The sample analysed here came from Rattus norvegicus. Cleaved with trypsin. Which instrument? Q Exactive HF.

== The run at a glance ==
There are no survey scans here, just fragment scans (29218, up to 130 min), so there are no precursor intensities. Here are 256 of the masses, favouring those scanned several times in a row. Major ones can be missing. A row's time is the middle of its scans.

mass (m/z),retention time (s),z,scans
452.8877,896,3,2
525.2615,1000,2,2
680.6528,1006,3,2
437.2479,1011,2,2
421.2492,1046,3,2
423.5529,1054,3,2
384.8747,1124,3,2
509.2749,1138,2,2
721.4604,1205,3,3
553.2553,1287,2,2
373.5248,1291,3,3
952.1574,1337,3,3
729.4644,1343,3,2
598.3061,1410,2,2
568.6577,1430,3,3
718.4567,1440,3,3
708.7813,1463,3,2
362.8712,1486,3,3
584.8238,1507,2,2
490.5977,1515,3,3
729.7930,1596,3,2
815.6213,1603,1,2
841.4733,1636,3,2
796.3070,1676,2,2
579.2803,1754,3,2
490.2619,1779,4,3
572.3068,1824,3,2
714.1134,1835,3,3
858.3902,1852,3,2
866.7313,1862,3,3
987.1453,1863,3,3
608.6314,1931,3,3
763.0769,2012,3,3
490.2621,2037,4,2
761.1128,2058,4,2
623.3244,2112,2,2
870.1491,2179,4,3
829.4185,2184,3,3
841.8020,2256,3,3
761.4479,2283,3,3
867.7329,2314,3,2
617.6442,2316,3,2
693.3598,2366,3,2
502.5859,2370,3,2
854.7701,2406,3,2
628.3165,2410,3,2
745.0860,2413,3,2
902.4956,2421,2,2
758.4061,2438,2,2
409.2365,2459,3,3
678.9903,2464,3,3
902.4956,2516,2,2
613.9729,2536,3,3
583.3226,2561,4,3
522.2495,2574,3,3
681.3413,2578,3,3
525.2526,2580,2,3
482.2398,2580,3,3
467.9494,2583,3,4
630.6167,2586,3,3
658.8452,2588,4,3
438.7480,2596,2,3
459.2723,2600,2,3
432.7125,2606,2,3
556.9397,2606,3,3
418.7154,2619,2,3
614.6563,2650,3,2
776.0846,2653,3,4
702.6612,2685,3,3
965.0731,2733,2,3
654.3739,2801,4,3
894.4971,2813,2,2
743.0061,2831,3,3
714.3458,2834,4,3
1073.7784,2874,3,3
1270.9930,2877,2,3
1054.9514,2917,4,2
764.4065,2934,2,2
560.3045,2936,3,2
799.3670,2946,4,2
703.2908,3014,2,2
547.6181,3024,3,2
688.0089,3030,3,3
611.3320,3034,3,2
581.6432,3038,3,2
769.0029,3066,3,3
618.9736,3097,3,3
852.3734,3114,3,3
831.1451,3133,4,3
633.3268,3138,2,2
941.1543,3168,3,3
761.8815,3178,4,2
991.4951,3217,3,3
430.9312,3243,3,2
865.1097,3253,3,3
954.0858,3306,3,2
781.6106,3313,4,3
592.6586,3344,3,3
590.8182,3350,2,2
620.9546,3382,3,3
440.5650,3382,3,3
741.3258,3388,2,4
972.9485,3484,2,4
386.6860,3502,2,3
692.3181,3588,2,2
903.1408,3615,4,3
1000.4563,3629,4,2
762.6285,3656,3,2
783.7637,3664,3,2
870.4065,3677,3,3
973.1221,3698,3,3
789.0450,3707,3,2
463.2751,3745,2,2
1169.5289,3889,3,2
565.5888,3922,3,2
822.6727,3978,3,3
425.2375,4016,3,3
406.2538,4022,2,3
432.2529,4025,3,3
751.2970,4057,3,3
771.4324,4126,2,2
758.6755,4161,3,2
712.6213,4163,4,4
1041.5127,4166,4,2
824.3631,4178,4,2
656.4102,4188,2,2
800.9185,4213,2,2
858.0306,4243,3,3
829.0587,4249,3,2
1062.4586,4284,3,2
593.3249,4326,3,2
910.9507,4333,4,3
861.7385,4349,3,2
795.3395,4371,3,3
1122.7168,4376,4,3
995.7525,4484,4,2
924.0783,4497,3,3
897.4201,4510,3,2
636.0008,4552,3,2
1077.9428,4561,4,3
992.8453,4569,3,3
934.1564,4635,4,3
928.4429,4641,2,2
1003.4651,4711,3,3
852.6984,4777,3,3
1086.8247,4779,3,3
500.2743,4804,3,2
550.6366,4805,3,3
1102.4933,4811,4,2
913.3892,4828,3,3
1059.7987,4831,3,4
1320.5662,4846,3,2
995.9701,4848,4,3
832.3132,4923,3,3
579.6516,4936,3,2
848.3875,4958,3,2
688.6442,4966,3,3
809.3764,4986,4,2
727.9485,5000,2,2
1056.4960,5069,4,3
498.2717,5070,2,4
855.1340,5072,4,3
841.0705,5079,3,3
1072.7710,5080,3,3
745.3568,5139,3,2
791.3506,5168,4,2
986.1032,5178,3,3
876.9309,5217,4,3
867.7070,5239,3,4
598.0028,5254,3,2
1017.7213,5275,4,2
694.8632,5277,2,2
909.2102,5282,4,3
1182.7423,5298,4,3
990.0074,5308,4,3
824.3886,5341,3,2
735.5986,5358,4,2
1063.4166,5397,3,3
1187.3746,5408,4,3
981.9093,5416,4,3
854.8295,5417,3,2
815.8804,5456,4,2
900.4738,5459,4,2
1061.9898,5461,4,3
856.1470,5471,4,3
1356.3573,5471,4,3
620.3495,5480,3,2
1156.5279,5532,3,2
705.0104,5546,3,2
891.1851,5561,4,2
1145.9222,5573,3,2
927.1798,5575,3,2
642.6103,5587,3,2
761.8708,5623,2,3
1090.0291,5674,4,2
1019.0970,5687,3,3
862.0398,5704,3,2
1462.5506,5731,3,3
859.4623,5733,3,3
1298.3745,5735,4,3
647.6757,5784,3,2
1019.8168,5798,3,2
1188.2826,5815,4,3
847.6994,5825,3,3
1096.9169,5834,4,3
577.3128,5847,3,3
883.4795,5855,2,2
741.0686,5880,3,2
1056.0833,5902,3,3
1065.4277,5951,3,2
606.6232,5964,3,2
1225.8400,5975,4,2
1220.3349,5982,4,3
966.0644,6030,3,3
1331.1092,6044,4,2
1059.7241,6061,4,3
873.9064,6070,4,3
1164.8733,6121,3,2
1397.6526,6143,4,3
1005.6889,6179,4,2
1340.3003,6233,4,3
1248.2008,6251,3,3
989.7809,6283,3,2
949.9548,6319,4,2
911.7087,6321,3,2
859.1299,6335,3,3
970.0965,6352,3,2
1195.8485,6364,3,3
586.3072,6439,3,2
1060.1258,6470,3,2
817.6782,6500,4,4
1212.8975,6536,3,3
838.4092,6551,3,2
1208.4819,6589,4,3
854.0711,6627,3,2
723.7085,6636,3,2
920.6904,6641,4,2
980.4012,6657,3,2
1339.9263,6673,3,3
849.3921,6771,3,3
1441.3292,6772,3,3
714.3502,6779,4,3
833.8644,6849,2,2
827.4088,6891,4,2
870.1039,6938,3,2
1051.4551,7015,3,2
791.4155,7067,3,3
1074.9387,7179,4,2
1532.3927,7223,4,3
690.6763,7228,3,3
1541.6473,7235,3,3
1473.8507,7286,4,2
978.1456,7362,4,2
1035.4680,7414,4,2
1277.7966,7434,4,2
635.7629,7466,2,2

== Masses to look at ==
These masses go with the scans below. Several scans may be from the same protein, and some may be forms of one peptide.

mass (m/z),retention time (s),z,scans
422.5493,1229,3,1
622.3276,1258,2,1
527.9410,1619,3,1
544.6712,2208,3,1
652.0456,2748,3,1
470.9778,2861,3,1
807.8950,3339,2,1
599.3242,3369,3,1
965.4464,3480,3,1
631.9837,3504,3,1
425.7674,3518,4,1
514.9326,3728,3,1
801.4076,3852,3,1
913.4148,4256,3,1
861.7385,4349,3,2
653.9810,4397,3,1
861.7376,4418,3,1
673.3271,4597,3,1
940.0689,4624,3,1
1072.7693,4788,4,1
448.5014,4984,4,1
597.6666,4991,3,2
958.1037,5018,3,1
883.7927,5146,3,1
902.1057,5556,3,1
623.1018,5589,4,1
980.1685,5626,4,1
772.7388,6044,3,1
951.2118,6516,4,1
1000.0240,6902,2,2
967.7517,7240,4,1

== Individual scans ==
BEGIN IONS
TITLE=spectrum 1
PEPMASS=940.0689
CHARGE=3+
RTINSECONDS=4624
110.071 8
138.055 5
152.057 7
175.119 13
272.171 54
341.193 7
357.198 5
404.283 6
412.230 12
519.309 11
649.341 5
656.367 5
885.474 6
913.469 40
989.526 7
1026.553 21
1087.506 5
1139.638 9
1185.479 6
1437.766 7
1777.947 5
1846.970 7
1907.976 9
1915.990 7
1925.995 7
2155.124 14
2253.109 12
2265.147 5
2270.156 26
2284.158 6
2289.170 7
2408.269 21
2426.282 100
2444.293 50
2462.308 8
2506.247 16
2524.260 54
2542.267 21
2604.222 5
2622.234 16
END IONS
Hits:
1. [+304.2071]-VDHGAEIITQS[+79.9663]PS[+79.9663]RS[+79.9663]SVAS[+79.9663]PR, 0.30
2. [+304.2071]-VDHGAEIITQS[+79.9663]PSRS[+79.9663]S[+79.9663]VAS[+79.9663]PR, 0.30
3. [+304.2071]-VDHGAEIITQS[+79.9663]PS[+79.9663]RSS[+79.9663]VAS[+79.9663]PR, 0.25
From: Microtubule-associated protein 2 (Map2, P15146)
Peaks accounted for, taking the likeliest candidate:
- Imm-H, 110.07
- y1, 175.12
- y2, 272.17
- y3-H3PO4, 341.19
- b4++, 357.20
- b1, 404.28
- y4-H3PO4, 412.23
- b2, 519.31
- b3, 656.37
- a6, 885.47
- b6, 913.47
- b7, 1026.55
- b8, 1139.64
- y10-H3PO4, 1185.48
- b11-H3PO4, 1437.77

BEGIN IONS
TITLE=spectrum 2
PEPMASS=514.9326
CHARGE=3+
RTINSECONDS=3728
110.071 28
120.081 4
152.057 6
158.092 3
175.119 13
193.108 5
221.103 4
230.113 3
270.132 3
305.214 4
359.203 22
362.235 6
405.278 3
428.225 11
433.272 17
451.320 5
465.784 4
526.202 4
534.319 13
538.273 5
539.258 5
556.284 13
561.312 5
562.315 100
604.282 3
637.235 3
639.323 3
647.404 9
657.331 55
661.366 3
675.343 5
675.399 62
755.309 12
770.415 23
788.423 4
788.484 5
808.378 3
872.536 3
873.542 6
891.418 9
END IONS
Hits:
1. [+304.2071]-GAEIITQS[+79.9663]PSR, 0.98
From: Microtubule-associated protein 2 (Map2, P15146)
Peaks accounted for:
- y1-NH3, 158.09
- y1, 175.12
- internal-TQ, 230.11
- whole tag, 305.21
- y3, 359.20
- b1, 362.24
- a2, 405.28
- y4-H3PO4, 428.23
- b2, 433.27
- y4, 526.20
- a3, 534.32
- y5-H3PO4, 556.28
- b3, 562.32
- y5-NH3, 637.24
- a4, 647.40
- y6-H3PO4, 657.33
- b4, 675.40
- y6, 755.31
- y7-H3PO4, 770.42
- b5, 788.48

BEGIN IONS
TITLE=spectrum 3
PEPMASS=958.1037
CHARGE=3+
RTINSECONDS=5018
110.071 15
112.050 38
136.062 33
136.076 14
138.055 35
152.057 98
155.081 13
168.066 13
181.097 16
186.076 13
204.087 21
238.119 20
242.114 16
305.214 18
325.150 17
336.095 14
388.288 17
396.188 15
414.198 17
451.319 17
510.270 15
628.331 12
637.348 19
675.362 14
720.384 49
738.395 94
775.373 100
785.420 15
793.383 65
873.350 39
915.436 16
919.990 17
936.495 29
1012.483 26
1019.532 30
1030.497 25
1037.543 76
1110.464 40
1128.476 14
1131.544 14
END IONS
Hits:
1. [+304.2071]-SGTSTPTTPGS[+79.9663]TAITPGTPPSYS[+79.9663]SR, 0.15
2. [+304.2071]-SGTSTPTTPGS[+79.9663]TAITPGTPPSYSS[+79.9663]R, 0.15
3. [+304.2071]-SGTSTPTTPGS[+79.9663]TAITPGTPPS[+79.9663]YSSR, 0.10
4. [+304.2071]-SGTSTPTTPGST[+79.9663]AITPGTPPSYS[+79.9663]SR, 0.10
From: Microtubule-associated protein 2 (Map2, P15146), if the peptide is right
Peaks accounted for, taking the likeliest candidate:
- Imm-Y, 136.08
- internal-PG, 155.08
- whole tag, 305.21
- b4, 637.35
- b5-H2O, 720.38
- b5, 738.40
- y7-H3PO4, 775.37
- y7, 873.35
- b7, 936.50
- b8-H2O, 1019.53
- y10-H3PO4, 1030.50
- b8, 1037.54
- y10-H2O, 1110.46
- y10, 1128.48
- y11-H3PO4, 1131.54

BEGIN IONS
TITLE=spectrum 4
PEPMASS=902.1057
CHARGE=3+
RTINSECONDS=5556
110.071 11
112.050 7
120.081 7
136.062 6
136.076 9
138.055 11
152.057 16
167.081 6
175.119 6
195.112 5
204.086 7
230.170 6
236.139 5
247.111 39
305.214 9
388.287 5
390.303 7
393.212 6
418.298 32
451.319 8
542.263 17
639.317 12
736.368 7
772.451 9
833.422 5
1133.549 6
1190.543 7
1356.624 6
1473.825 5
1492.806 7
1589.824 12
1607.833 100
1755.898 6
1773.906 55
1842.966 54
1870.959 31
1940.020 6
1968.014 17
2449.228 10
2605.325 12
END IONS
Hits:
1. [+304.2071]-IPQEPRPSPEGDPS[+79.9663]PPPPPTPM, 0.90
From: MAP7 domain-containing protein 1 (Map7d1, A0A8I5ZM56)
Peaks accounted for:
- internal-PP, 195.11
- y2, 247.11
- whole tag, 305.21
- a1, 390.30
- internal-PPPT, 393.21
- b1, 418.30
- y5, 542.26
- y6, 639.32
- y7, 736.37
- b4, 772.45
- y8, 833.42
- b11, 1492.81
- b12-H2O, 1589.82
- b12, 1607.83
- b14-H3PO4, 1773.91
- b15-H3PO4, 1870.96
- b16-H3PO4, 1968.01

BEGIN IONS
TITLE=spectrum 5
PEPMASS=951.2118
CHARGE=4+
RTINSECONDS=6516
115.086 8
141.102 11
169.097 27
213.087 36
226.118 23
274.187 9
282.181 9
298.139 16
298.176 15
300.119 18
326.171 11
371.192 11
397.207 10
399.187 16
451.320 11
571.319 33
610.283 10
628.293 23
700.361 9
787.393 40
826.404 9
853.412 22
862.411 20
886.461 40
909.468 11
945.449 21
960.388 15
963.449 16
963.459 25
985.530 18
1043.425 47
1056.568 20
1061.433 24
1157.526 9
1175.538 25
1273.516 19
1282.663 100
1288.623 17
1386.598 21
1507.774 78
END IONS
Hits:
1. [+304.2071]-EES[+79.9663]TETPDIPAIPSDVTQPQPEAVVSEPAEVR, 0.70
2. [+304.2071]-EEST[+79.9663]ETPDIPAIPSDVTQPQPEAVVSEPAEVR, 0.20
From: Microtubule-associated protein 2 (Map2, P15146)
Peaks accounted for, taking the likeliest candidate:
- internal-PA-CO, 141.10
- internal-PA, 169.10
- internal-PD, 213.09
- internal-QP, 226.12
- y2, 274.19
- internal-IPA, 282.18
- internal-PEA, 298.14
- internal-IPS, 298.18
- internal-PSD, 300.12
- internal-PDI, 326.17
- internal-DIPA, 397.21
- internal-PSDV, 399.19
- y5, 571.32
- internal-PSDVTQ, 628.29
- y6, 700.36
- y7, 787.39
- b5-H3PO4, 862.41
- y8, 886.46
- y17-H2O++, 909.47
- b5, 960.39
- b6-H3PO4, 963.46
- y9, 985.53
- b6-H2O, 1043.43
- y10, 1056.57
- b6, 1061.43
- b8-H3PO4, 1175.54
- b8, 1273.52
- y12, 1282.66
- b9-H3PO4, 1288.62
- b9, 1386.60
- y14, 1507.77

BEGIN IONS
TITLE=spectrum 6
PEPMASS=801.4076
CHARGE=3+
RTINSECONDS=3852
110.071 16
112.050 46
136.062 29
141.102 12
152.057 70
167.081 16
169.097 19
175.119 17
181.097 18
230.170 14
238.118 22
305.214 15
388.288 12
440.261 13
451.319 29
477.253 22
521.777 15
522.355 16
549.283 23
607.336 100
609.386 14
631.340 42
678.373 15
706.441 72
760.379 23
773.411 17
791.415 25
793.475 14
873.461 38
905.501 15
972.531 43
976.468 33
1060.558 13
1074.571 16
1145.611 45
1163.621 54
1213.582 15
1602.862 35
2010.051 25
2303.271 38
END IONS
Hits:
1. [+304.2071]-SSQPSPT[+79.9663]AVPASDSPSAK[+304.2071], 0.40
2. [+304.2071]-SSQPS[+79.9663]PTAVPASDSPSAK[+304.2071], 0.30
3. [+304.2071]-SSQPSPTAVPAS[+79.9663]DSPSAK[+304.2071], 0.15
From: MAP7 domain-containing protein 1 (Map7d1, A0A8I5ZM56)
Peaks accounted for, taking the likeliest candidate:
- whole tag, 305.21
- y1, 451.32
- y2, 522.36
- b3, 607.34
- y3, 609.39
- y4, 706.44
- b5-H2O, 773.41
- b5, 791.42
- y5, 793.48
- y9-H2O, 1145.61
- y9, 1163.62

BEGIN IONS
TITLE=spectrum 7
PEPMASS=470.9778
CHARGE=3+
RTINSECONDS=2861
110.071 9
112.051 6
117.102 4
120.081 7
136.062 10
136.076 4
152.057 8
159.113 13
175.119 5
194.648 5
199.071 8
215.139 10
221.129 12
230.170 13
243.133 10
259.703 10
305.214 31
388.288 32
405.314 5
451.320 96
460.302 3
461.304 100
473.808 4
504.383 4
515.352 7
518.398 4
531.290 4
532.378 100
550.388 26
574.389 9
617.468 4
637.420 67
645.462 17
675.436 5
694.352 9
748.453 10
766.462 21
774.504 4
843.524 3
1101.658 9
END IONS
Hits:
1. VK[+304.2071]IESVK[+304.2071], 0.99
From: Microtubule-associated protein 2 (Map2, P15146)
Peaks accounted for:
- internal-IE-CO, 215.14
- internal-IE, 243.13
- whole tag, 305.21
- y1, 451.32
- a2, 504.38
- b2-NH3, 515.35
- b2, 532.38
- y2, 550.39
- a3, 617.47
- y3, 637.42
- b3, 645.46
- internal-K[+304.2071]IE, 675.44
- y4-H2O, 748.45
- y4, 766.46
- b4, 774.50
- b5-H2O, 843.52

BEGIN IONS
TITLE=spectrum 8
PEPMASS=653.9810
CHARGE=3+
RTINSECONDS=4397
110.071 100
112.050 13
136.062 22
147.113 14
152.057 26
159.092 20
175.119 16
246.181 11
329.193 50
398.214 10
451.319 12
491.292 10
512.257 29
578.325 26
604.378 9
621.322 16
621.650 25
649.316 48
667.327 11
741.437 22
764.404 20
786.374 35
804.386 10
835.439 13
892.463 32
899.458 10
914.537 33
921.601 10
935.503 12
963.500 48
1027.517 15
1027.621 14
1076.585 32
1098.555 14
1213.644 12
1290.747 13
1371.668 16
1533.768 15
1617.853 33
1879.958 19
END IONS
Hits:
1. [+304.2071]-WSWAGALHHNS[+79.9663]PGR, 0.99
From: MAP7 domain-containing protein 1 (Map7d1, A0A8I5ZM56)
Peaks accounted for:
- Imm-H, 110.07
- Imm-W, 159.09
- y1, 175.12
- y3, 329.19
- y4-H3PO4, 398.21
- b1, 491.29
- y5-H3PO4, 512.26
- b2, 578.33
- precursor-H3PO4+++, 621.32
- y6-H3PO4, 649.32
- b3, 764.40
- y7-H3PO4, 786.37
- b4, 835.44
- b5, 892.46
- y8-H3PO4, 899.46
- a6, 935.50
- b6, 963.50
- y10-H3PO4, 1027.52
- b7, 1076.59
- y11-H3PO4, 1098.56
- b8, 1213.64
- y13-H3PO4, 1371.67
- b11-H3PO4, 1533.77

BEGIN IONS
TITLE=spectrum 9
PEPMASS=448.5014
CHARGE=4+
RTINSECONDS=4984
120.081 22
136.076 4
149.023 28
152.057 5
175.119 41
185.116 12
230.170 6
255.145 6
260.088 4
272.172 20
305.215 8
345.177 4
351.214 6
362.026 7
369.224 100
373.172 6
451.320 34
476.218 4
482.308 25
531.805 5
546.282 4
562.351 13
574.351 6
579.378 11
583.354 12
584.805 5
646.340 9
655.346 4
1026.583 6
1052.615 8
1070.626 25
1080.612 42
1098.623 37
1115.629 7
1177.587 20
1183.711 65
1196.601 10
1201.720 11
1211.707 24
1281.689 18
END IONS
Hits:
1. [+304.2071]-SS[+79.9663]LPRPSSILPPR, 0.45
2. [+304.2071]-S[+79.9663]SLPRPSSILPPR, 0.30
3. [+304.2071]-SSLPRPS[+79.9663]SILPPR, 0.10
4. [+304.2071]-SSLPRPSS[+79.9663]ILPPR, 0.10
From: Microtubule-associated protein 2 (Map2, P15146)
Peaks accounted for, taking the likeliest candidate:
- y1, 175.12
- y3++, 185.12
- y2-NH3, 255.15
- y2, 272.17
- whole tag, 305.22
- y3-H2O, 351.21
- y3, 369.22
- y4, 482.31
- b7-H2O++, 546.28
- b3-H3PO4, 574.35
- b9-H2O++, 646.34
- b9++, 655.35
- b8-H3PO4, 1098.62
- b8, 1196.60
- b9-H3PO4, 1211.71

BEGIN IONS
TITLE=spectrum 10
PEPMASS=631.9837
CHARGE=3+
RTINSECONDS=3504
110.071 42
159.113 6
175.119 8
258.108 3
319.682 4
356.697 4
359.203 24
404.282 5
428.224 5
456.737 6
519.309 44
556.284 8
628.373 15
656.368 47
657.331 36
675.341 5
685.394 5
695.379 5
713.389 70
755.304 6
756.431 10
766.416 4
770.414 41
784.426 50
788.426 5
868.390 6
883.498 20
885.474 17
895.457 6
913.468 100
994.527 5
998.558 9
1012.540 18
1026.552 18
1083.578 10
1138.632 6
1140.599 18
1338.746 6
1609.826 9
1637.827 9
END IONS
Relative to scan 2, this peptide measures about 351.15 Da heavier. Recurring here: that scan's y1, y3 and y6. Shifted by that mass: scan 2's b1 to 713.39 (b4 here), b2 to 784.43 (b5 here), b3 to 913.47 (b6 here), b4 to 1026.55 (b7 here).
Hits:
1. [+304.2071]-VDHGAEIITQS[+79.9663]PSR, 0.98
From: Microtubule-associated protein 2 (Map2, P15146)
Peaks accounted for:
- Imm-H, 110.07
- y1, 175.12
- internal-GAE, 258.11
- b3-H2O++, 319.68
- y3, 359.20
- b1, 404.28
- y4-H3PO4, 428.22
- b2, 519.31
- y5-H3PO4, 556.28
- a3, 628.37
- b3, 656.37
- y6-H3PO4, 657.33
- a4, 685.39
- b4-H2O, 695.38
- b4, 713.39
- y6, 755.30
- a5, 756.43
- b5-H2O, 766.42
- y7-H3PO4, 770.41
- b5, 784.43
- y7, 868.39
- y8-H3PO4, 883.50
- a6, 885.47
- b6-H2O, 895.46
- b6, 913.47
- a7, 998.56
- y9-H3PO4, 1012.54
- b7, 1026.55
- y10-H3PO4, 1083.58
- y11-H3PO4, 1140.60

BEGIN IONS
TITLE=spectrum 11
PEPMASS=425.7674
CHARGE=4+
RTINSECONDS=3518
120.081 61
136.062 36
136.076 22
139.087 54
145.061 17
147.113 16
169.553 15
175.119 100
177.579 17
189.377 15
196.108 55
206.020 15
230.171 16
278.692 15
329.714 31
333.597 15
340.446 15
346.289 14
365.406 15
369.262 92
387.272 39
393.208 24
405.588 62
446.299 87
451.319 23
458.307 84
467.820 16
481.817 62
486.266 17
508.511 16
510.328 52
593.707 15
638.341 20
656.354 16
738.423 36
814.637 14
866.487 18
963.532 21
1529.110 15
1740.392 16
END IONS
Hits:
1. [+304.2071]-K[+304.2071]PGAGGS[-18.0106]PALVR, 0.85
From: MAP7 domain-containing protein 1 (Map7d1, A0A8I5ZM56)
Peaks accounted for:
- y1, 175.12
- b1++, 369.26
- y3, 387.27
- b3++, 446.30
- y4, 458.31
- b4++, 481.82
- b5++, 510.33
- y8, 738.42
- y10, 866.49
- y11, 963.53

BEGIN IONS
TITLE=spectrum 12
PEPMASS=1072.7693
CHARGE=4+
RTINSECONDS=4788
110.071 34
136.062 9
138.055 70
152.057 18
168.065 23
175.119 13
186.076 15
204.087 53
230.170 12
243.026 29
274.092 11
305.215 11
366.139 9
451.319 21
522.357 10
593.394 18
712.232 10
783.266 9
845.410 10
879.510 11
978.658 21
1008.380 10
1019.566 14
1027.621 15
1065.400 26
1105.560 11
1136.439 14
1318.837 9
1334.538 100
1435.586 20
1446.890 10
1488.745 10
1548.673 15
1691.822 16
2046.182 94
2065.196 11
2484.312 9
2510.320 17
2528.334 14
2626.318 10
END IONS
Hits:
1. [+304.2071]-K[+304.2071]LQLGTS[+79.9663]QEGQGQTASHGELLTPTAGGPAAGC[+57.0215]C[+57.0215]C[+57.0215]R as its M+1 isotope, 0.40
2. [+304.2071]-K[+304.2071]LQLGT[+79.9663]SQEGQGQTASHGELLTPTAGGPAAGC[+57.0215]C[+57.0215]C[+57.0215]R as its M+1 isotope, 0.20
3. [+304.2071]-K[+304.2071]LQLGTSQEGQGQTAS[+79.9663]HGELLTPTAGGPAAGC[+57.0215]C[+57.0215]C[+57.0215]R as its M+1 isotope, 0.20
4. [+304.2071]-K[+304.2071]LQLGTSQEGQGQT[+79.9663]ASHGELLTPTAGGPAAGC[+57.0215]C[+57.0215]C[+57.0215]R as its M+1 isotope, 0.10
From: Calcium/calmodulin-dependent protein kinase type 1 (Camk1, Q63450)
Peaks accounted for, taking the likeliest candidate:
- Imm-H, 110.07
- y1, 175.12
- whole tag, 305.22
- y5, 712.23
- y6, 783.27
- b3, 978.66
- y9, 1008.38
- y10, 1065.40
- y11, 1136.44
- b7-H3PO4, 1318.84
- y13, 1334.54
- y14, 1435.59
- b8-H3PO4, 1446.89
- y15, 1548.67
- b19-H3PO4, 2528.33
- b19, 2626.32

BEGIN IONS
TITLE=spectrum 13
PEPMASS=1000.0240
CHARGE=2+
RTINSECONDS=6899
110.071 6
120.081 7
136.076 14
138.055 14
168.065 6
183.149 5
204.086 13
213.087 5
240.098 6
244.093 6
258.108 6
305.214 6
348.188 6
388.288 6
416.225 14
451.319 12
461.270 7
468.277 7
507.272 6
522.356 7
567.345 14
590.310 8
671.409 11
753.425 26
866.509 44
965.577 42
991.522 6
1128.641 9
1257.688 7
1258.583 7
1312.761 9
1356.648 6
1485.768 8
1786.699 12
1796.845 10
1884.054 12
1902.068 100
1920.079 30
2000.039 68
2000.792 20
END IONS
Hits:
1. [+304.2071]-SDT[+79.9663]LQITDLLVPGSR, 0.75
2. [+304.2071]-SDTLQIT[+79.9663]DLLVPGSR, 0.10
From: Microtubule-associated protein 2 (Map2, P15146)
Peaks accounted for, taking the likeliest candidate:
- whole tag, 305.21
- y4, 416.23
- b2, 507.27
- b3-H3PO4, 590.31
- precursor-NH3++, 991.52
- b8, 1258.58

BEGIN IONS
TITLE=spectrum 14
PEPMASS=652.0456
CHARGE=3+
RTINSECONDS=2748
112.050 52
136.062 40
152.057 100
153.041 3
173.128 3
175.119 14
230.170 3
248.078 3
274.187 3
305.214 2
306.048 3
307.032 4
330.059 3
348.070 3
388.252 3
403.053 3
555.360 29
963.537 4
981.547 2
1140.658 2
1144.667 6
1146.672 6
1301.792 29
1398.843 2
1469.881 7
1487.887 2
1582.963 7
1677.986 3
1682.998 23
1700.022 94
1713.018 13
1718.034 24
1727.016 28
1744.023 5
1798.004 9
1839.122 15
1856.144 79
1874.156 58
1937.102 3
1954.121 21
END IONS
Hits:
1. [+304.2071]-RK[+304.2071]PGAGGS[+79.9663]PALVR, 0.90
From: MAP7 domain-containing protein 1 (Map7d1, A0A8I5ZM56)
Peaks accounted for:
- y1, 175.12
- y2, 274.19
- whole tag, 305.21
- y5, 555.36
- y11-H3PO4, 963.54
- b8-H3PO4, 1301.79
- b9-H3PO4, 1398.84
- b10-H3PO4, 1469.88
- b11-H3PO4, 1582.96
- precursor, 1954.12

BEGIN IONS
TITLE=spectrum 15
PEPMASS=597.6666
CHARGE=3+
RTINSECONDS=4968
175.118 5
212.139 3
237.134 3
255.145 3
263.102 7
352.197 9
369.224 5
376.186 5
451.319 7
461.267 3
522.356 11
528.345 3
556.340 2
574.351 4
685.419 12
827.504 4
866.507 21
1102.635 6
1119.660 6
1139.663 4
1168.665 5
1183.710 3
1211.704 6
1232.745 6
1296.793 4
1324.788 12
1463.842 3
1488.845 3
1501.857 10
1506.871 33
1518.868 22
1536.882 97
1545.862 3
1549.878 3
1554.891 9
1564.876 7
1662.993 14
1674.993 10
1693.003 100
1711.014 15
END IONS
Hits:
1. [+304.2071]-S[+79.9663]SLPRPSSILPPR, 0.60
2. [+304.2071]-SS[+79.9663]LPRPSSILPPR, 0.40
From: Microtubule-associated protein 2 (Map2, P15146)
Peaks accounted for, taking the likeliest candidate:
- y1, 175.12
- y2-NH3, 255.15
- y3-NH3, 352.20
- y3, 369.22
- b2-H3PO4, 461.27
- b3-H3PO4, 574.35
- b5-H3PO4, 827.50
- y8, 866.51
- y10-NH3, 1102.64
- y10, 1119.66
- b9-H3PO4, 1211.70
- y11, 1232.75
- b10-H3PO4, 1324.79

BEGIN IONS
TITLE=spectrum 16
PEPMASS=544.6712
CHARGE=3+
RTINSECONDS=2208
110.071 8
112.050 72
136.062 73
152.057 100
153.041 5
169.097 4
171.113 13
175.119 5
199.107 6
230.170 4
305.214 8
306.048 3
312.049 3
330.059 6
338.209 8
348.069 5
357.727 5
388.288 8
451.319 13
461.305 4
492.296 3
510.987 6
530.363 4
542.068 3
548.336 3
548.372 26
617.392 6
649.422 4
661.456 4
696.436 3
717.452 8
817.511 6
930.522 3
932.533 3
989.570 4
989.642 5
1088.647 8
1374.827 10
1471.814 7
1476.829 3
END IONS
Hits:
1. TPPK[+304.2071]SPATPK[+304.2071], 0.99
From: Microtubule-associated protein 2 (Map2, P15146)
Peaks accounted for:
- a2, 171.11
- b2, 199.11
- whole tag, 305.21
- y1, 451.32
- b7++, 492.30
- y9+++, 510.99
- y2-H2O, 530.36
- y2, 548.37
- y3, 649.42
- y8++, 717.45
- y5, 817.51

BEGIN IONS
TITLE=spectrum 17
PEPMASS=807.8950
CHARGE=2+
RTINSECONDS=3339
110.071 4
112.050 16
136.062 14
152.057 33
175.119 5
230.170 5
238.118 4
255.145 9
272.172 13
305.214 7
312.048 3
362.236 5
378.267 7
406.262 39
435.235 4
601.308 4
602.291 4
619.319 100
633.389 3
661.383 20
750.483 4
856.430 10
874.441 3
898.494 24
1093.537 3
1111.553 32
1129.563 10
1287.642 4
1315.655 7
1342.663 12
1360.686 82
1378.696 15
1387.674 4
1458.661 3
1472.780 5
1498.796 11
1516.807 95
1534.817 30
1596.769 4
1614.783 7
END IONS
Hits:
1. [+304.2071]-TPGTPGT[+79.9663]PSYPR, 0.95
From: Microtubule-associated protein 2 (Map2, P15146)
Peaks accounted for:
- y1, 175.12
- y2-NH3, 255.15
- y2, 272.17
- whole tag, 305.21
- a1, 378.27
- b1, 406.26
- y3, 435.24
- y5-H2O, 601.31
- y5-NH3, 602.29
- y5, 619.32
- a4, 633.39
- b4, 661.38
- y8-H3PO4, 856.43
- b7-H3PO4, 898.49
- y11-H3PO4, 1111.55
- precursor, 1614.78

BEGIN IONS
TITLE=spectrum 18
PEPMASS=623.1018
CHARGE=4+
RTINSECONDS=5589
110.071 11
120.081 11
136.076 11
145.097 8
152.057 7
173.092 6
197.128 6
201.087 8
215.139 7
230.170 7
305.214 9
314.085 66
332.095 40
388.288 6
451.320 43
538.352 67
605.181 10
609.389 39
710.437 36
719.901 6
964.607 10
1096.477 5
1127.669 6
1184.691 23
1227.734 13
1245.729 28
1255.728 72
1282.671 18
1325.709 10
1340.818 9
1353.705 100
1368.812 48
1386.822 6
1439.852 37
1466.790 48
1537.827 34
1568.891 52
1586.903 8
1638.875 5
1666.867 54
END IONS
Hits:
1. [+304.2071]-K[+304.2071]TGS[+79.9663]YGALAEITASK[+304.2071], 0.80
2. [+304.2071]-K[+304.2071]T[+79.9663]GSYGALAEITASK[+304.2071], 0.15
From: Protein phosphatase 1 regulatory subunit 12A (Ppp1r12a, Q10728)
Peaks accounted for, taking the likeliest candidate:
- Imm-Y, 136.08
- internal-TA-CO, 145.10
- internal-TA, 173.09
- internal-IT-H2O, 197.13
- internal-AE, 201.09
- internal-IT, 215.14
- whole tag, 305.21
- y1, 451.32
- y2, 538.35
- y3, 609.39
- y4, 710.44
- b4-H3PO4, 964.61
- b5-H3PO4, 1127.67
- b6-H3PO4, 1184.69
- b7-H3PO4, 1255.73
- b6, 1282.67
- a7, 1325.71
- b7, 1353.71
- b8-H3PO4, 1368.81
- b9-H3PO4, 1439.85
- b8, 1466.79
- b9, 1537.83
- b10-H3PO4, 1568.89
- a10, 1638.88
- b10, 1666.87

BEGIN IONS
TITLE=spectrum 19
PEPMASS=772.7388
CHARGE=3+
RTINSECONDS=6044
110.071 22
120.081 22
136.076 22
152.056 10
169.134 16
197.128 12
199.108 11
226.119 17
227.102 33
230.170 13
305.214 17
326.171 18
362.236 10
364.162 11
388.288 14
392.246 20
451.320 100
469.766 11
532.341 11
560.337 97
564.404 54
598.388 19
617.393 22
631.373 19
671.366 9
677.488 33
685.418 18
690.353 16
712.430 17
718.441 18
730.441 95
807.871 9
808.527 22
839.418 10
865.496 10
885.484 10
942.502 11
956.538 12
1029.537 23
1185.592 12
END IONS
Hits:
1. [+304.2071]-SPAPPMGSSS[+79.9663]PQMLIK[+304.2071], 0.80
2. [+304.2071]-SPAPPMGSS[+79.9663]SPQMLIK[+304.2071], 0.20
From: MICAL-like protein 1 (Micall1, D3ZQL6)
Peaks accounted for, taking the likeliest candidate:
- internal-PQ, 226.12
- whole tag, 305.21
- b1, 392.25
- y1, 451.32
- a3, 532.34
- b3, 560.34
- y2, 564.40
- y3, 677.49
- y4, 808.53
- b6, 885.48
- b7, 942.50
- b8, 1029.54
- b10-H3PO4, 1185.59

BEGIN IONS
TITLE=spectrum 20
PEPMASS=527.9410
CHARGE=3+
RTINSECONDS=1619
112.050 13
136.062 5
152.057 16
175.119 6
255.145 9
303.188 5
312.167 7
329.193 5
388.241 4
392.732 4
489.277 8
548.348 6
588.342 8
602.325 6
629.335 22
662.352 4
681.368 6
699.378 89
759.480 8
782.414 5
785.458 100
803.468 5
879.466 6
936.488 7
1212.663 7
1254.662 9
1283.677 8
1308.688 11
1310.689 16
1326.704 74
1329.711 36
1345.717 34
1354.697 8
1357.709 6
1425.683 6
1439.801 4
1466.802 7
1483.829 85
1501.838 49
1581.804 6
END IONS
Hits:
1. [+304.2071]-SRGPT[+79.9663]PTATGPR, 0.99
From: MAP7 domain-containing protein 1 (Map7d1, A0A8I5ZM56)
Peaks accounted for:
- y1, 175.12
- y2-NH3, 255.15
- b3++, 303.19
- y3-NH3, 312.17
- y3, 329.19
- b2, 548.35
- b3-NH3, 588.34
- y6, 602.33
- y7-H2O, 681.37
- y7, 699.38
- y8-H3PO4, 782.41
- b5-H3PO4, 785.46
- y9-H3PO4, 879.47
- y10-H3PO4, 936.49
- b10-H3PO4, 1212.66
- precursor, 1581.80

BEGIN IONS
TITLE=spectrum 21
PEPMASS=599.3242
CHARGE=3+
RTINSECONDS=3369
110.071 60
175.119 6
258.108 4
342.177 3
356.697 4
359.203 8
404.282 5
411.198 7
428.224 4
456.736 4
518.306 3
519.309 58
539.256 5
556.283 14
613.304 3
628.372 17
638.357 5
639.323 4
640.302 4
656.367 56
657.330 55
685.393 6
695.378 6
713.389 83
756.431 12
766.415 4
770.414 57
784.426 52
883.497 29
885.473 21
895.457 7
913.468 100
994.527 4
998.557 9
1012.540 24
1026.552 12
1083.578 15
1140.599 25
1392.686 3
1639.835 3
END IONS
Relative to scan 10, the neutral mass is about 97.98 Da lighter. The peaks in common include scan 10's b2, b3, b4, b5, b6, b7, y1 and y3. Moved by the same mass: scan 10's y6 to 657.33, y7 to 770.41.
Hits:
1. [+304.2071]-VDHGAEIITQS[-18.0106]PSR, 0.90
From: Microtubule-associated protein 2 (Map2, P15146)
Peaks accounted for:
- Imm-H, 110.07
- y1, 175.12
- internal-GAE, 258.11
- y3-NH3, 342.18
- y3, 359.20
- b1, 404.28
- y4-NH3, 411.20
- y4, 428.22
- b2, 519.31
- y5-NH3, 539.26
- y5, 556.28
- a3, 628.37
- b3-H2O, 638.36
- y6-NH3, 640.30
- b3, 656.37
- y6, 657.33
- a4, 685.39
- b4-H2O, 695.38
- b4, 713.39
- a5, 756.43
- b5-H2O, 766.42
- y7, 770.41
- b5, 784.43
- y8, 883.50
- a6, 885.47
- b6-H2O, 895.46
- b6, 913.47
- y9-H2O, 994.53
- a7, 998.56
- y9, 1012.54
- b7, 1026.55
- y10, 1083.58
- y11, 1140.60
- y13, 1392.69

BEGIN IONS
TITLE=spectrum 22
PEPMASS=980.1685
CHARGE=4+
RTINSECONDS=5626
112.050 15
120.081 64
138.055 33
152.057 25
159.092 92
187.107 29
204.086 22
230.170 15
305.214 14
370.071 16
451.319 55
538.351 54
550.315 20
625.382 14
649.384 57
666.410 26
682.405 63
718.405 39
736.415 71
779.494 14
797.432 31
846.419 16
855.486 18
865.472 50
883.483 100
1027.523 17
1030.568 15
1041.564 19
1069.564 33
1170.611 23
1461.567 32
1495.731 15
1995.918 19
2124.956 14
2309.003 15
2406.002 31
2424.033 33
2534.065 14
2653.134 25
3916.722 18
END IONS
Hits:
1. [+304.2071]-STGVSFWTQDS[+79.9663]DENEQERQS[+79.9663]DTEDGSSK[+304.2071], 0.95
From: Protein phosphatase 1 regulatory subunit 12A (Ppp1r12a, Q10728)
Peaks accounted for:
- Imm-F, 120.08
- Imm-W, 159.09
- internal-VS, 187.11
- whole tag, 305.21
- y1, 451.32
- y2, 538.35
- b3, 550.32
- y3, 625.38
- b4, 649.38
- y4, 682.41
- b5-H2O, 718.41
- b5, 736.42
- y5, 797.43
- a6, 855.49
- b6-H2O, 865.47
- b6, 883.48
- y7, 1027.52
- a7, 1041.56
- b7, 1069.56
- b8, 1170.61
- y11-H3PO4, 1495.73
- y15-H3PO4, 1995.92
- y16-H3PO4, 2124.96

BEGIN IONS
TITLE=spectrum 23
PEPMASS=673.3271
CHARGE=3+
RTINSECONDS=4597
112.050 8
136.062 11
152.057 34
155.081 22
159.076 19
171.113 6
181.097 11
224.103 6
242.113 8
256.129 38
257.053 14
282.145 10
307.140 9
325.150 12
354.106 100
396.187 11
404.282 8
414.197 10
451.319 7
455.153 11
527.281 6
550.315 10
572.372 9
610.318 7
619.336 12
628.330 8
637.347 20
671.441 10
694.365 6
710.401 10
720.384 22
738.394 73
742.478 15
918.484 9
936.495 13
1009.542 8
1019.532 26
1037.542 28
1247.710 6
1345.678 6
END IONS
Hits:
1. [+304.2071]-SGTSTPTTPGSTAITPGT[+79.9663], 0.90
From: Microtubule-associated protein 2 (Map2, P15146)
Peaks accounted for:
- internal-PG, 155.08
- y2-H3PO4, 159.08
- internal-PGS-H2O, 224.10
- internal-PGS, 242.11
- y3-H3PO4, 256.13
- y2, 257.05
- y3, 354.11
- internal-PGSTA, 414.20
- y4, 455.15
- internal-PGSTAI, 527.28
- b3, 550.32
- b4-H2O, 619.34
- b4, 637.35
- a5, 710.40
- b5-H2O, 720.38
- b5, 738.39
- b7-H2O, 918.48
- b7, 936.50
- a8, 1009.54
- b8-H2O, 1019.53
- b8, 1037.54

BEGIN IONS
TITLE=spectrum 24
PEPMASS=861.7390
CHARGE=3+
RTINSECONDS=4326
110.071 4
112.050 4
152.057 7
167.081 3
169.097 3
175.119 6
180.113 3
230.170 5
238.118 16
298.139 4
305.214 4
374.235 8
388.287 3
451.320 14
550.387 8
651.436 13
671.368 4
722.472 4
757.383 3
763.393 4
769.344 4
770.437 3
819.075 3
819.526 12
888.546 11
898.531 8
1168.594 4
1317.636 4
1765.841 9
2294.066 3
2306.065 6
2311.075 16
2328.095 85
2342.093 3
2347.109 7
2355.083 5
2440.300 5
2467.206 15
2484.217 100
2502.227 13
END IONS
Hits:
1. [+304.2071]-GVSGDREENS[+79.9663]FSLNSSISSAR, 0.40
2. [+304.2071]-GVS[+79.9663]GDREENSFSLNSSISSAR, 0.10
From: Microtubule-associated protein 2 (Map2, P15146), if the peptide is right
Peaks accounted for, taking the likeliest candidate:
- y1, 175.12
- whole tag, 305.21
- y11, 1168.59
- b10-H3PO4, 1317.64
- y16-H3PO4, 1765.84
- b20-H3PO4, 2311.08

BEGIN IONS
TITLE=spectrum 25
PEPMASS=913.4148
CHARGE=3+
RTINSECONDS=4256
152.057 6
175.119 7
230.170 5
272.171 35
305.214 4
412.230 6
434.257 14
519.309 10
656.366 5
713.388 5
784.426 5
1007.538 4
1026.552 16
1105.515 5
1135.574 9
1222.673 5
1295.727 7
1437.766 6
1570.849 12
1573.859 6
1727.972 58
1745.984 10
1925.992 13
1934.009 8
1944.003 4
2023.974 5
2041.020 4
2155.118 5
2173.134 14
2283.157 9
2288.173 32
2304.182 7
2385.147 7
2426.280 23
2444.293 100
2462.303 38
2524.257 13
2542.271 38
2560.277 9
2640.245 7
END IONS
Hits:
1. [+304.2071]-VDHGAEIITQS[+79.9663]PS[+79.9663]RSSVAS[+79.9663]PR, 0.30
2. [+304.2071]-VDHGAEIITQS[+79.9663]PSRS[+79.9663]SVAS[+79.9663]PR, 0.25
3. [+304.2071]-VDHGAEIITQS[+79.9663]PSRSS[+79.9663]VAS[+79.9663]PR, 0.20
From: Microtubule-associated protein 2 (Map2, P15146), if the peptide is right
Peaks accounted for, taking the likeliest candidate:
- y1, 175.12
- y2, 272.17
- whole tag, 305.21
- y4-H3PO4, 412.23
- b2, 519.31
- b3, 656.37
- b4, 713.39
- b5, 784.43
- b7, 1026.55
- y10-H3PO4, 1105.52
- b9-H2O, 1222.67
- b11-H3PO4, 1437.77

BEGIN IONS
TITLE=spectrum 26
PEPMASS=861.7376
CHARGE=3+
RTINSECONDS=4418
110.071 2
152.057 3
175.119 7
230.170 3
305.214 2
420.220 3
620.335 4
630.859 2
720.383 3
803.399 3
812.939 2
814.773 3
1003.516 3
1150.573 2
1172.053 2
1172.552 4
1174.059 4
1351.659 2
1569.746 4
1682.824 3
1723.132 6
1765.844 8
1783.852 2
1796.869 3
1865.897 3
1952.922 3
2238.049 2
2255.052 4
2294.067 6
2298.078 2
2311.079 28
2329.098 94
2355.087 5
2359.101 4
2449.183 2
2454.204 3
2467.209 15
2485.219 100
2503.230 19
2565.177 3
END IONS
Hits:
1. [+304.2071]-GVSGDREENSFSLNS[+79.9663]SISSAR, 0.98
From: Microtubule-associated protein 2 (Map2, P15146)
Peaks accounted for:
- y1, 175.12
- whole tag, 305.21
- y4, 420.22
- y6, 620.34
- b5, 720.38
- y8-H3PO4, 803.40
- y10-H3PO4, 1003.52
- y11-H3PO4, 1150.57
- y13-H3PO4, 1351.66
- b12, 1569.75
- b13, 1682.82
- y16-H3PO4, 1765.84
- b14, 1796.87
- b15-H3PO4, 1865.90
- b16-H3PO4, 1952.92

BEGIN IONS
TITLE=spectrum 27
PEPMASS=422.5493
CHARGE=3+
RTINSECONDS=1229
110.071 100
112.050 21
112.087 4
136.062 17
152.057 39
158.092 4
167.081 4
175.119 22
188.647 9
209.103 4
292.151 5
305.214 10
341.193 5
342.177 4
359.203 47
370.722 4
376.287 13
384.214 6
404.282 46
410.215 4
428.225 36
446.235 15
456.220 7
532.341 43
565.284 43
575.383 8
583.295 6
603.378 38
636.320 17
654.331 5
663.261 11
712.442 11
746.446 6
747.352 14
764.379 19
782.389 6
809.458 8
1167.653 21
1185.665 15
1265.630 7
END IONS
Hits:
1. [+304.2071]-VQAHS[+79.9663]PSR, 0.99
From: Microtubule-associated protein 2 (Map2, P15146)
Peaks accounted for:
- Imm-H, 110.07
- Imm-R-NH3, 112.09
- y1-NH3, 158.09
- y1, 175.12
- internal-AH, 209.10
- whole tag, 305.21
- y3-H2O, 341.19
- y3-NH3, 342.18
- y3, 359.20
- b4++, 370.72
- a1, 376.29
- b1, 404.28
- y4-H3PO4, 428.23
- b2, 532.34
- y5-H3PO4, 565.28
- a3, 575.38
- b3, 603.38
- y6-H3PO4, 636.32
- y5, 663.26
- y7-H3PO4, 764.38
- b5-H3PO4, 809.46
- precursor, 1265.63

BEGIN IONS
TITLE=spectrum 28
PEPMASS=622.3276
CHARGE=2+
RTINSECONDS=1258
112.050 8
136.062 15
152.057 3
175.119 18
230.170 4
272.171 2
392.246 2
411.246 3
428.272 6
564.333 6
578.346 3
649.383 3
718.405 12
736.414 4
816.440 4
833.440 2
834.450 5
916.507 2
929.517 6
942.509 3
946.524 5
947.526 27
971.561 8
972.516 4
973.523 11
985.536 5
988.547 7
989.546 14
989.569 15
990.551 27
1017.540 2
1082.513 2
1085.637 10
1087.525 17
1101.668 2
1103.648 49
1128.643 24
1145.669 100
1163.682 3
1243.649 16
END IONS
Hits:
1. [+304.2071]-SSVAS[+79.9663]PRR, 0.90
From: Microtubule-associated protein 2 (Map2, P15146)
Peaks accounted for:
- y1, 175.12
- b1, 392.25
- y3-NH3, 411.25
- y3, 428.27
- b3, 578.35
- b4, 649.38
- b5-H3PO4, 718.41
- b7-H3PO4, 971.56
- precursor, 1243.65

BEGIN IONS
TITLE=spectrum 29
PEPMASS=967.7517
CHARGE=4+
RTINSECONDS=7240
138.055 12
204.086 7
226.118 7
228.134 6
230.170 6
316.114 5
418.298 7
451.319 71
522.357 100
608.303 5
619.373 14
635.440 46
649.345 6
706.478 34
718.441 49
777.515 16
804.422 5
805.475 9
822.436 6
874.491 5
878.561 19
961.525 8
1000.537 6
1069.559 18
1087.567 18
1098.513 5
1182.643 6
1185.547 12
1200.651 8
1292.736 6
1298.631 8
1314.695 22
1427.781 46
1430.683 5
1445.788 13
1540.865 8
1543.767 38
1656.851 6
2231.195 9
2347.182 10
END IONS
Hits:
1. [+304.2071]-LSNVSS[+79.9663]SGSINLLES[+79.9663]PQLATLAEDVTAALAK[+304.2071], 0.60
2. [+304.2071]-LSNVSSS[+79.9663]GSINLLES[+79.9663]PQLATLAEDVTAALAK[+304.2071], 0.15
3. [+304.2071]-LSNVSS[+79.9663]SGSINLLESPQLAT[+79.9663]LAEDVTAALAK[+304.2071], 0.15
From: Microtubule-associated protein 2 (Map2, P15146)
Peaks accounted for, taking the likeliest candidate:
- internal-PQ, 226.12
- internal-IN, 228.13
- internal-AED, 316.11
- b1, 418.30
- y1, 451.32
- y2, 522.36
- b3, 619.37
- y3, 635.44
- y4, 706.48
- b4, 718.44
- y5, 777.52
- b5, 805.48
- b6-H3PO4, 874.49
- y6, 878.56
- b7-H3PO4, 961.53
- b8-H2O, 1098.51
- b9-H2O, 1185.55
- y10, 1292.74
- b10-H2O, 1298.63
- b11, 1430.68
- b12-H3PO4, 1445.79
- b12, 1543.77
- b13, 1656.85

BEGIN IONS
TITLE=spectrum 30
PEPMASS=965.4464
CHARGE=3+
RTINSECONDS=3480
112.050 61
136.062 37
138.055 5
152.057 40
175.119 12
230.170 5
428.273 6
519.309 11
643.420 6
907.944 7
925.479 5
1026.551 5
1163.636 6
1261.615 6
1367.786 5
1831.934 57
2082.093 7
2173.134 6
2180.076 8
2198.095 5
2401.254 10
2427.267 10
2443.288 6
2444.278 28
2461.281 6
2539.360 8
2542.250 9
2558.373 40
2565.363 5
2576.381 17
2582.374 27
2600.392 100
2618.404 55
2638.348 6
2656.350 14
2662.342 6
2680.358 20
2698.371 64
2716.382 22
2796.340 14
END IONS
Hits:
1. [+304.2071]-VDHGAEIITQS[+79.9663]PS[+79.9663]RSSVAS[+79.9663]PRR, 0.15
2. [+304.2071]-VDHGAEIITQS[+79.9663]PSRS[+79.9663]SVAS[+79.9663]PRR, 0.10
3. [+304.2071]-VDHGAEIITQS[+79.9663]PSRSS[+79.9663]VAS[+79.9663]PRR, 0.10
From: Microtubule-associated protein 2 (Map2, P15146), if the peptide is right
Peaks accounted for, taking the likeliest candidate:
- y1, 175.12
- y3, 428.27
- b2, 519.31
- b7, 1026.55
- y11-H3PO4, 1261.62

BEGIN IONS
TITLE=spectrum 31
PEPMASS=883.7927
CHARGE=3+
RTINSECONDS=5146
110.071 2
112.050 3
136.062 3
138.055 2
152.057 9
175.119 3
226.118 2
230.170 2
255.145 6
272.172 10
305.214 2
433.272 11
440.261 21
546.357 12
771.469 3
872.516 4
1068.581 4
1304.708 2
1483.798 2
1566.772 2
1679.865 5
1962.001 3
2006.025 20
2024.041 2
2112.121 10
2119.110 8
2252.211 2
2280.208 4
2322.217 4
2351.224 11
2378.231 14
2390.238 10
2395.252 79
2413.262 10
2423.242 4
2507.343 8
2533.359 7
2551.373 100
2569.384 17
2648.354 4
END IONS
Hits:
1. [+304.2071]-QLPQTPC[+57.0215]TPRPLVS[+79.9663]YSPAPR, 0.70
2. [+304.2071]-QLPQTPC[+57.0215]TPRPLVSYS[+79.9663]PAPR, 0.20
From: Voltage-dependent P/Q-type calcium channel subunit alpha (Cacna1a, A0A0G2JXK1)
Peaks accounted for, taking the likeliest candidate:
- y1, 175.12
- y2-NH3, 255.15
- y2, 272.17
- whole tag, 305.21
- b1, 433.27
- y4, 440.26
- b2, 546.36
- b4, 771.47
- b5, 872.52
- y10-H3PO4, 1068.58
- b10, 1483.80
- y15-H3PO4, 1679.87
- y18-H3PO4, 2006.03
- b16-H3PO4, 2112.12
- y19-H3PO4, 2119.11
- b18-H3PO4, 2280.21

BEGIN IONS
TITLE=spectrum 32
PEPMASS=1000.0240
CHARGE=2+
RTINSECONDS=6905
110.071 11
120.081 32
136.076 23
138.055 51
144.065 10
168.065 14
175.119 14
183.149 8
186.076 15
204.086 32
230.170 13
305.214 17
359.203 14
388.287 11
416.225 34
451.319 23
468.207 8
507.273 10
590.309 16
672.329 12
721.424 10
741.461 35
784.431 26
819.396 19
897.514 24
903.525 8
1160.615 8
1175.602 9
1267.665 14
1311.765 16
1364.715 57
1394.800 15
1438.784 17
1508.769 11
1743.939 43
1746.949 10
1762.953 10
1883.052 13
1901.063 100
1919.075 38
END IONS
Hits:
1. [+304.2071]-SDT[+79.9663]LQITDLLVPGSR, 0.90
From: Microtubule-associated protein 2 (Map2, P15146)
Peaks accounted for:
- y1, 175.12
- whole tag, 305.21
- y4, 416.23
- b2, 507.27
- b3-H3PO4, 590.31
- y7, 741.46
- b8-H3PO4, 1160.62
- y12, 1311.77
- y13-H3PO4, 1394.80

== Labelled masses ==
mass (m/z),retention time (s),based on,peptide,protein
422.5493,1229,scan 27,[+304.2071]-VQAHS[+79.9663]PSR,Map2
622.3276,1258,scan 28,[+304.2071]-SSVAS[+79.9663]PRR,Map2
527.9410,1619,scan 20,[+304.2071]-SRGPT[+79.9663]PTATGPR,Map7d1
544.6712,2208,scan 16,TPPK[+304.2071]SPATPK[+304.2071],Map2
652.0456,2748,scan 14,[+304.2071]-RK[+304.2071]PGAGGS[+79.9663]PALVR,Map7d1
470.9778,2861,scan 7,VK[+304.2071]IESVK[+304.2071],Map2
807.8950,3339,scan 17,[+304.2071]-TPGTPGT[+79.9663]PSYPR,Map2
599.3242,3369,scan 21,[+304.2071]-VDHGAEIITQS[-18.0106]PSR,Map2
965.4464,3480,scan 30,[+304.2071]-VDHGAEIITQS[+79.9663]PS[+79.9663]RSSVAS[+79.9663]PRR (only a guess),"Map2, if the peptide is right"
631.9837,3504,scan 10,[+304.2071]-VDHGAEIITQS[+79.9663]PSR,Map2
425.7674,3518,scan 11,[+304.2071]-K[+304.2071]PGAGGS[-18.0106]PALVR,Map7d1
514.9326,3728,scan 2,[+304.2071]-GAEIITQS[+79.9663]PSR,Map2
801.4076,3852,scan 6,[+304.2071]-SSQPSPT[+79.9663]AVPASDSPSAK[+304.2071] (site uncertain),Map7d1
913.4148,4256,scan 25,[+304.2071]-VDHGAEIITQS[+79.9663]PS[+79.9663]RSSVAS[+79.9663]PR (only a guess),"Map2, if the peptide is right"
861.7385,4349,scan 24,[+304.2071]-GVSGDREENS[+79.9663]FSLNSSISSAR (only a guess),"Map2, if the peptide is right"
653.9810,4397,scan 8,[+304.2071]-WSWAGALHHNS[+79.9663]PGR,Map7d1
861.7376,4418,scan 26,[+304.2071]-GVSGDREENSFSLNS[+79.9663]SISSAR,Map2
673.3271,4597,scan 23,[+304.2071]-SGTSTPTTPGSTAITPGT[+79.9663],Map2
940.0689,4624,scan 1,[+304.2071]-VDHGAEIITQS[+79.9663]PS[+79.9663]RS[+79.9663]SVAS[+79.9663]PR (site uncertain),Map2
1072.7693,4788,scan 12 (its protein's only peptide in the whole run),[+304.2071]-K[+304.2071]LQLGTS[+79.9663]QEGQGQTASHGELLTPTAGGPAAGC[+57.0215]C[+57.0215]C[+57.0215]R as its M+1 isotope (site uncertain),Camk1 (rests on one peptide)
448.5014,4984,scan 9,[+304.2071]-SS[+79.9663]LPRPSSILPPR (site uncertain),Map2
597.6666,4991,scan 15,[+304.2071]-S[+79.9663]SLPRPSSILPPR (site uncertain),Map2
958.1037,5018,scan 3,[+304.2071]-SGTSTPTTPGS[+79.9663]TAITPGTPPSYS[+79.9663]SR (only a guess),"Map2, if the peptide is right"
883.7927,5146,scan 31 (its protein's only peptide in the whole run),[+304.2071]-QLPQTPC[+57.0215]TPRPLVS[+79.9663]YSPAPR (site uncertain),Cacna1a (rests on one peptide)
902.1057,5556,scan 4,[+304.2071]-IPQEPRPSPEGDPS[+79.9663]PPPPPTPM,Map7d1
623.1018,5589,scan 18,[+304.2071]-K[+304.2071]TGS[+79.9663]YGALAEITASK[+304.2071] (site uncertain),Ppp1r12a
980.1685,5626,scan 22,[+304.2071]-STGVSFWTQDS[+79.9663]DENEQERQS[+79.9663]DTEDGSSK[+304.2071],Ppp1r12a
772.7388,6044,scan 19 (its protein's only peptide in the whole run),[+304.2071]-SPAPPMGSSS[+79.9663]PQMLIK[+304.2071] (site uncertain),Micall1 (rests on one peptide)
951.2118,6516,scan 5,[+304.2071]-EES[+79.9663]TETPDIPAIPSDVTQPQPEAVVSEPAEVR (site uncertain),Map2
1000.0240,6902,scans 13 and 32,[+304.2071]-SDT[+79.9663]LQITDLLVPGSR,Map2
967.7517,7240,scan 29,[+304.2071]-LSNVSS[+79.9663]SGSINLLES[+79.9663]PQLATLAEDVTAALAK[+304.2071] (site uncertain),Map2

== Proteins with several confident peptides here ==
- Scans 1, 2, 5, 7, 9, 10, 13, 15, 16, 17, 21, 23, 26, 27, 28, 29 and 32: 14 peptides of Microtubule-associated protein 2 (Map2, P15146). These scans cover residues 1209-1240, 1259-1273, 1483-1490, 1546-1558, 1560-1580, 1594-1611, 1619-1630, 1652-1661, 1757-1763 and 1806-1858 of its 1861 residues. Scans 3, 24, 25 and 30 may belong here too.
- Scans 4, 6, 8, 11, 14 and 20: 6 peptides of MAP7 domain-containing protein 1 (Map7d1, A0A8I5ZM56). These scans cover residues 21-42, 95-106, 114-131, 233-246 and 394-406 of its 849 residues.
- Scans 18 and 22: 2 peptides of Protein phosphatase 1 regulatory subunit 12A (Ppp1r12a, Q10728). These scans cover residues 442-456 and 854-881 of its 1032 residues.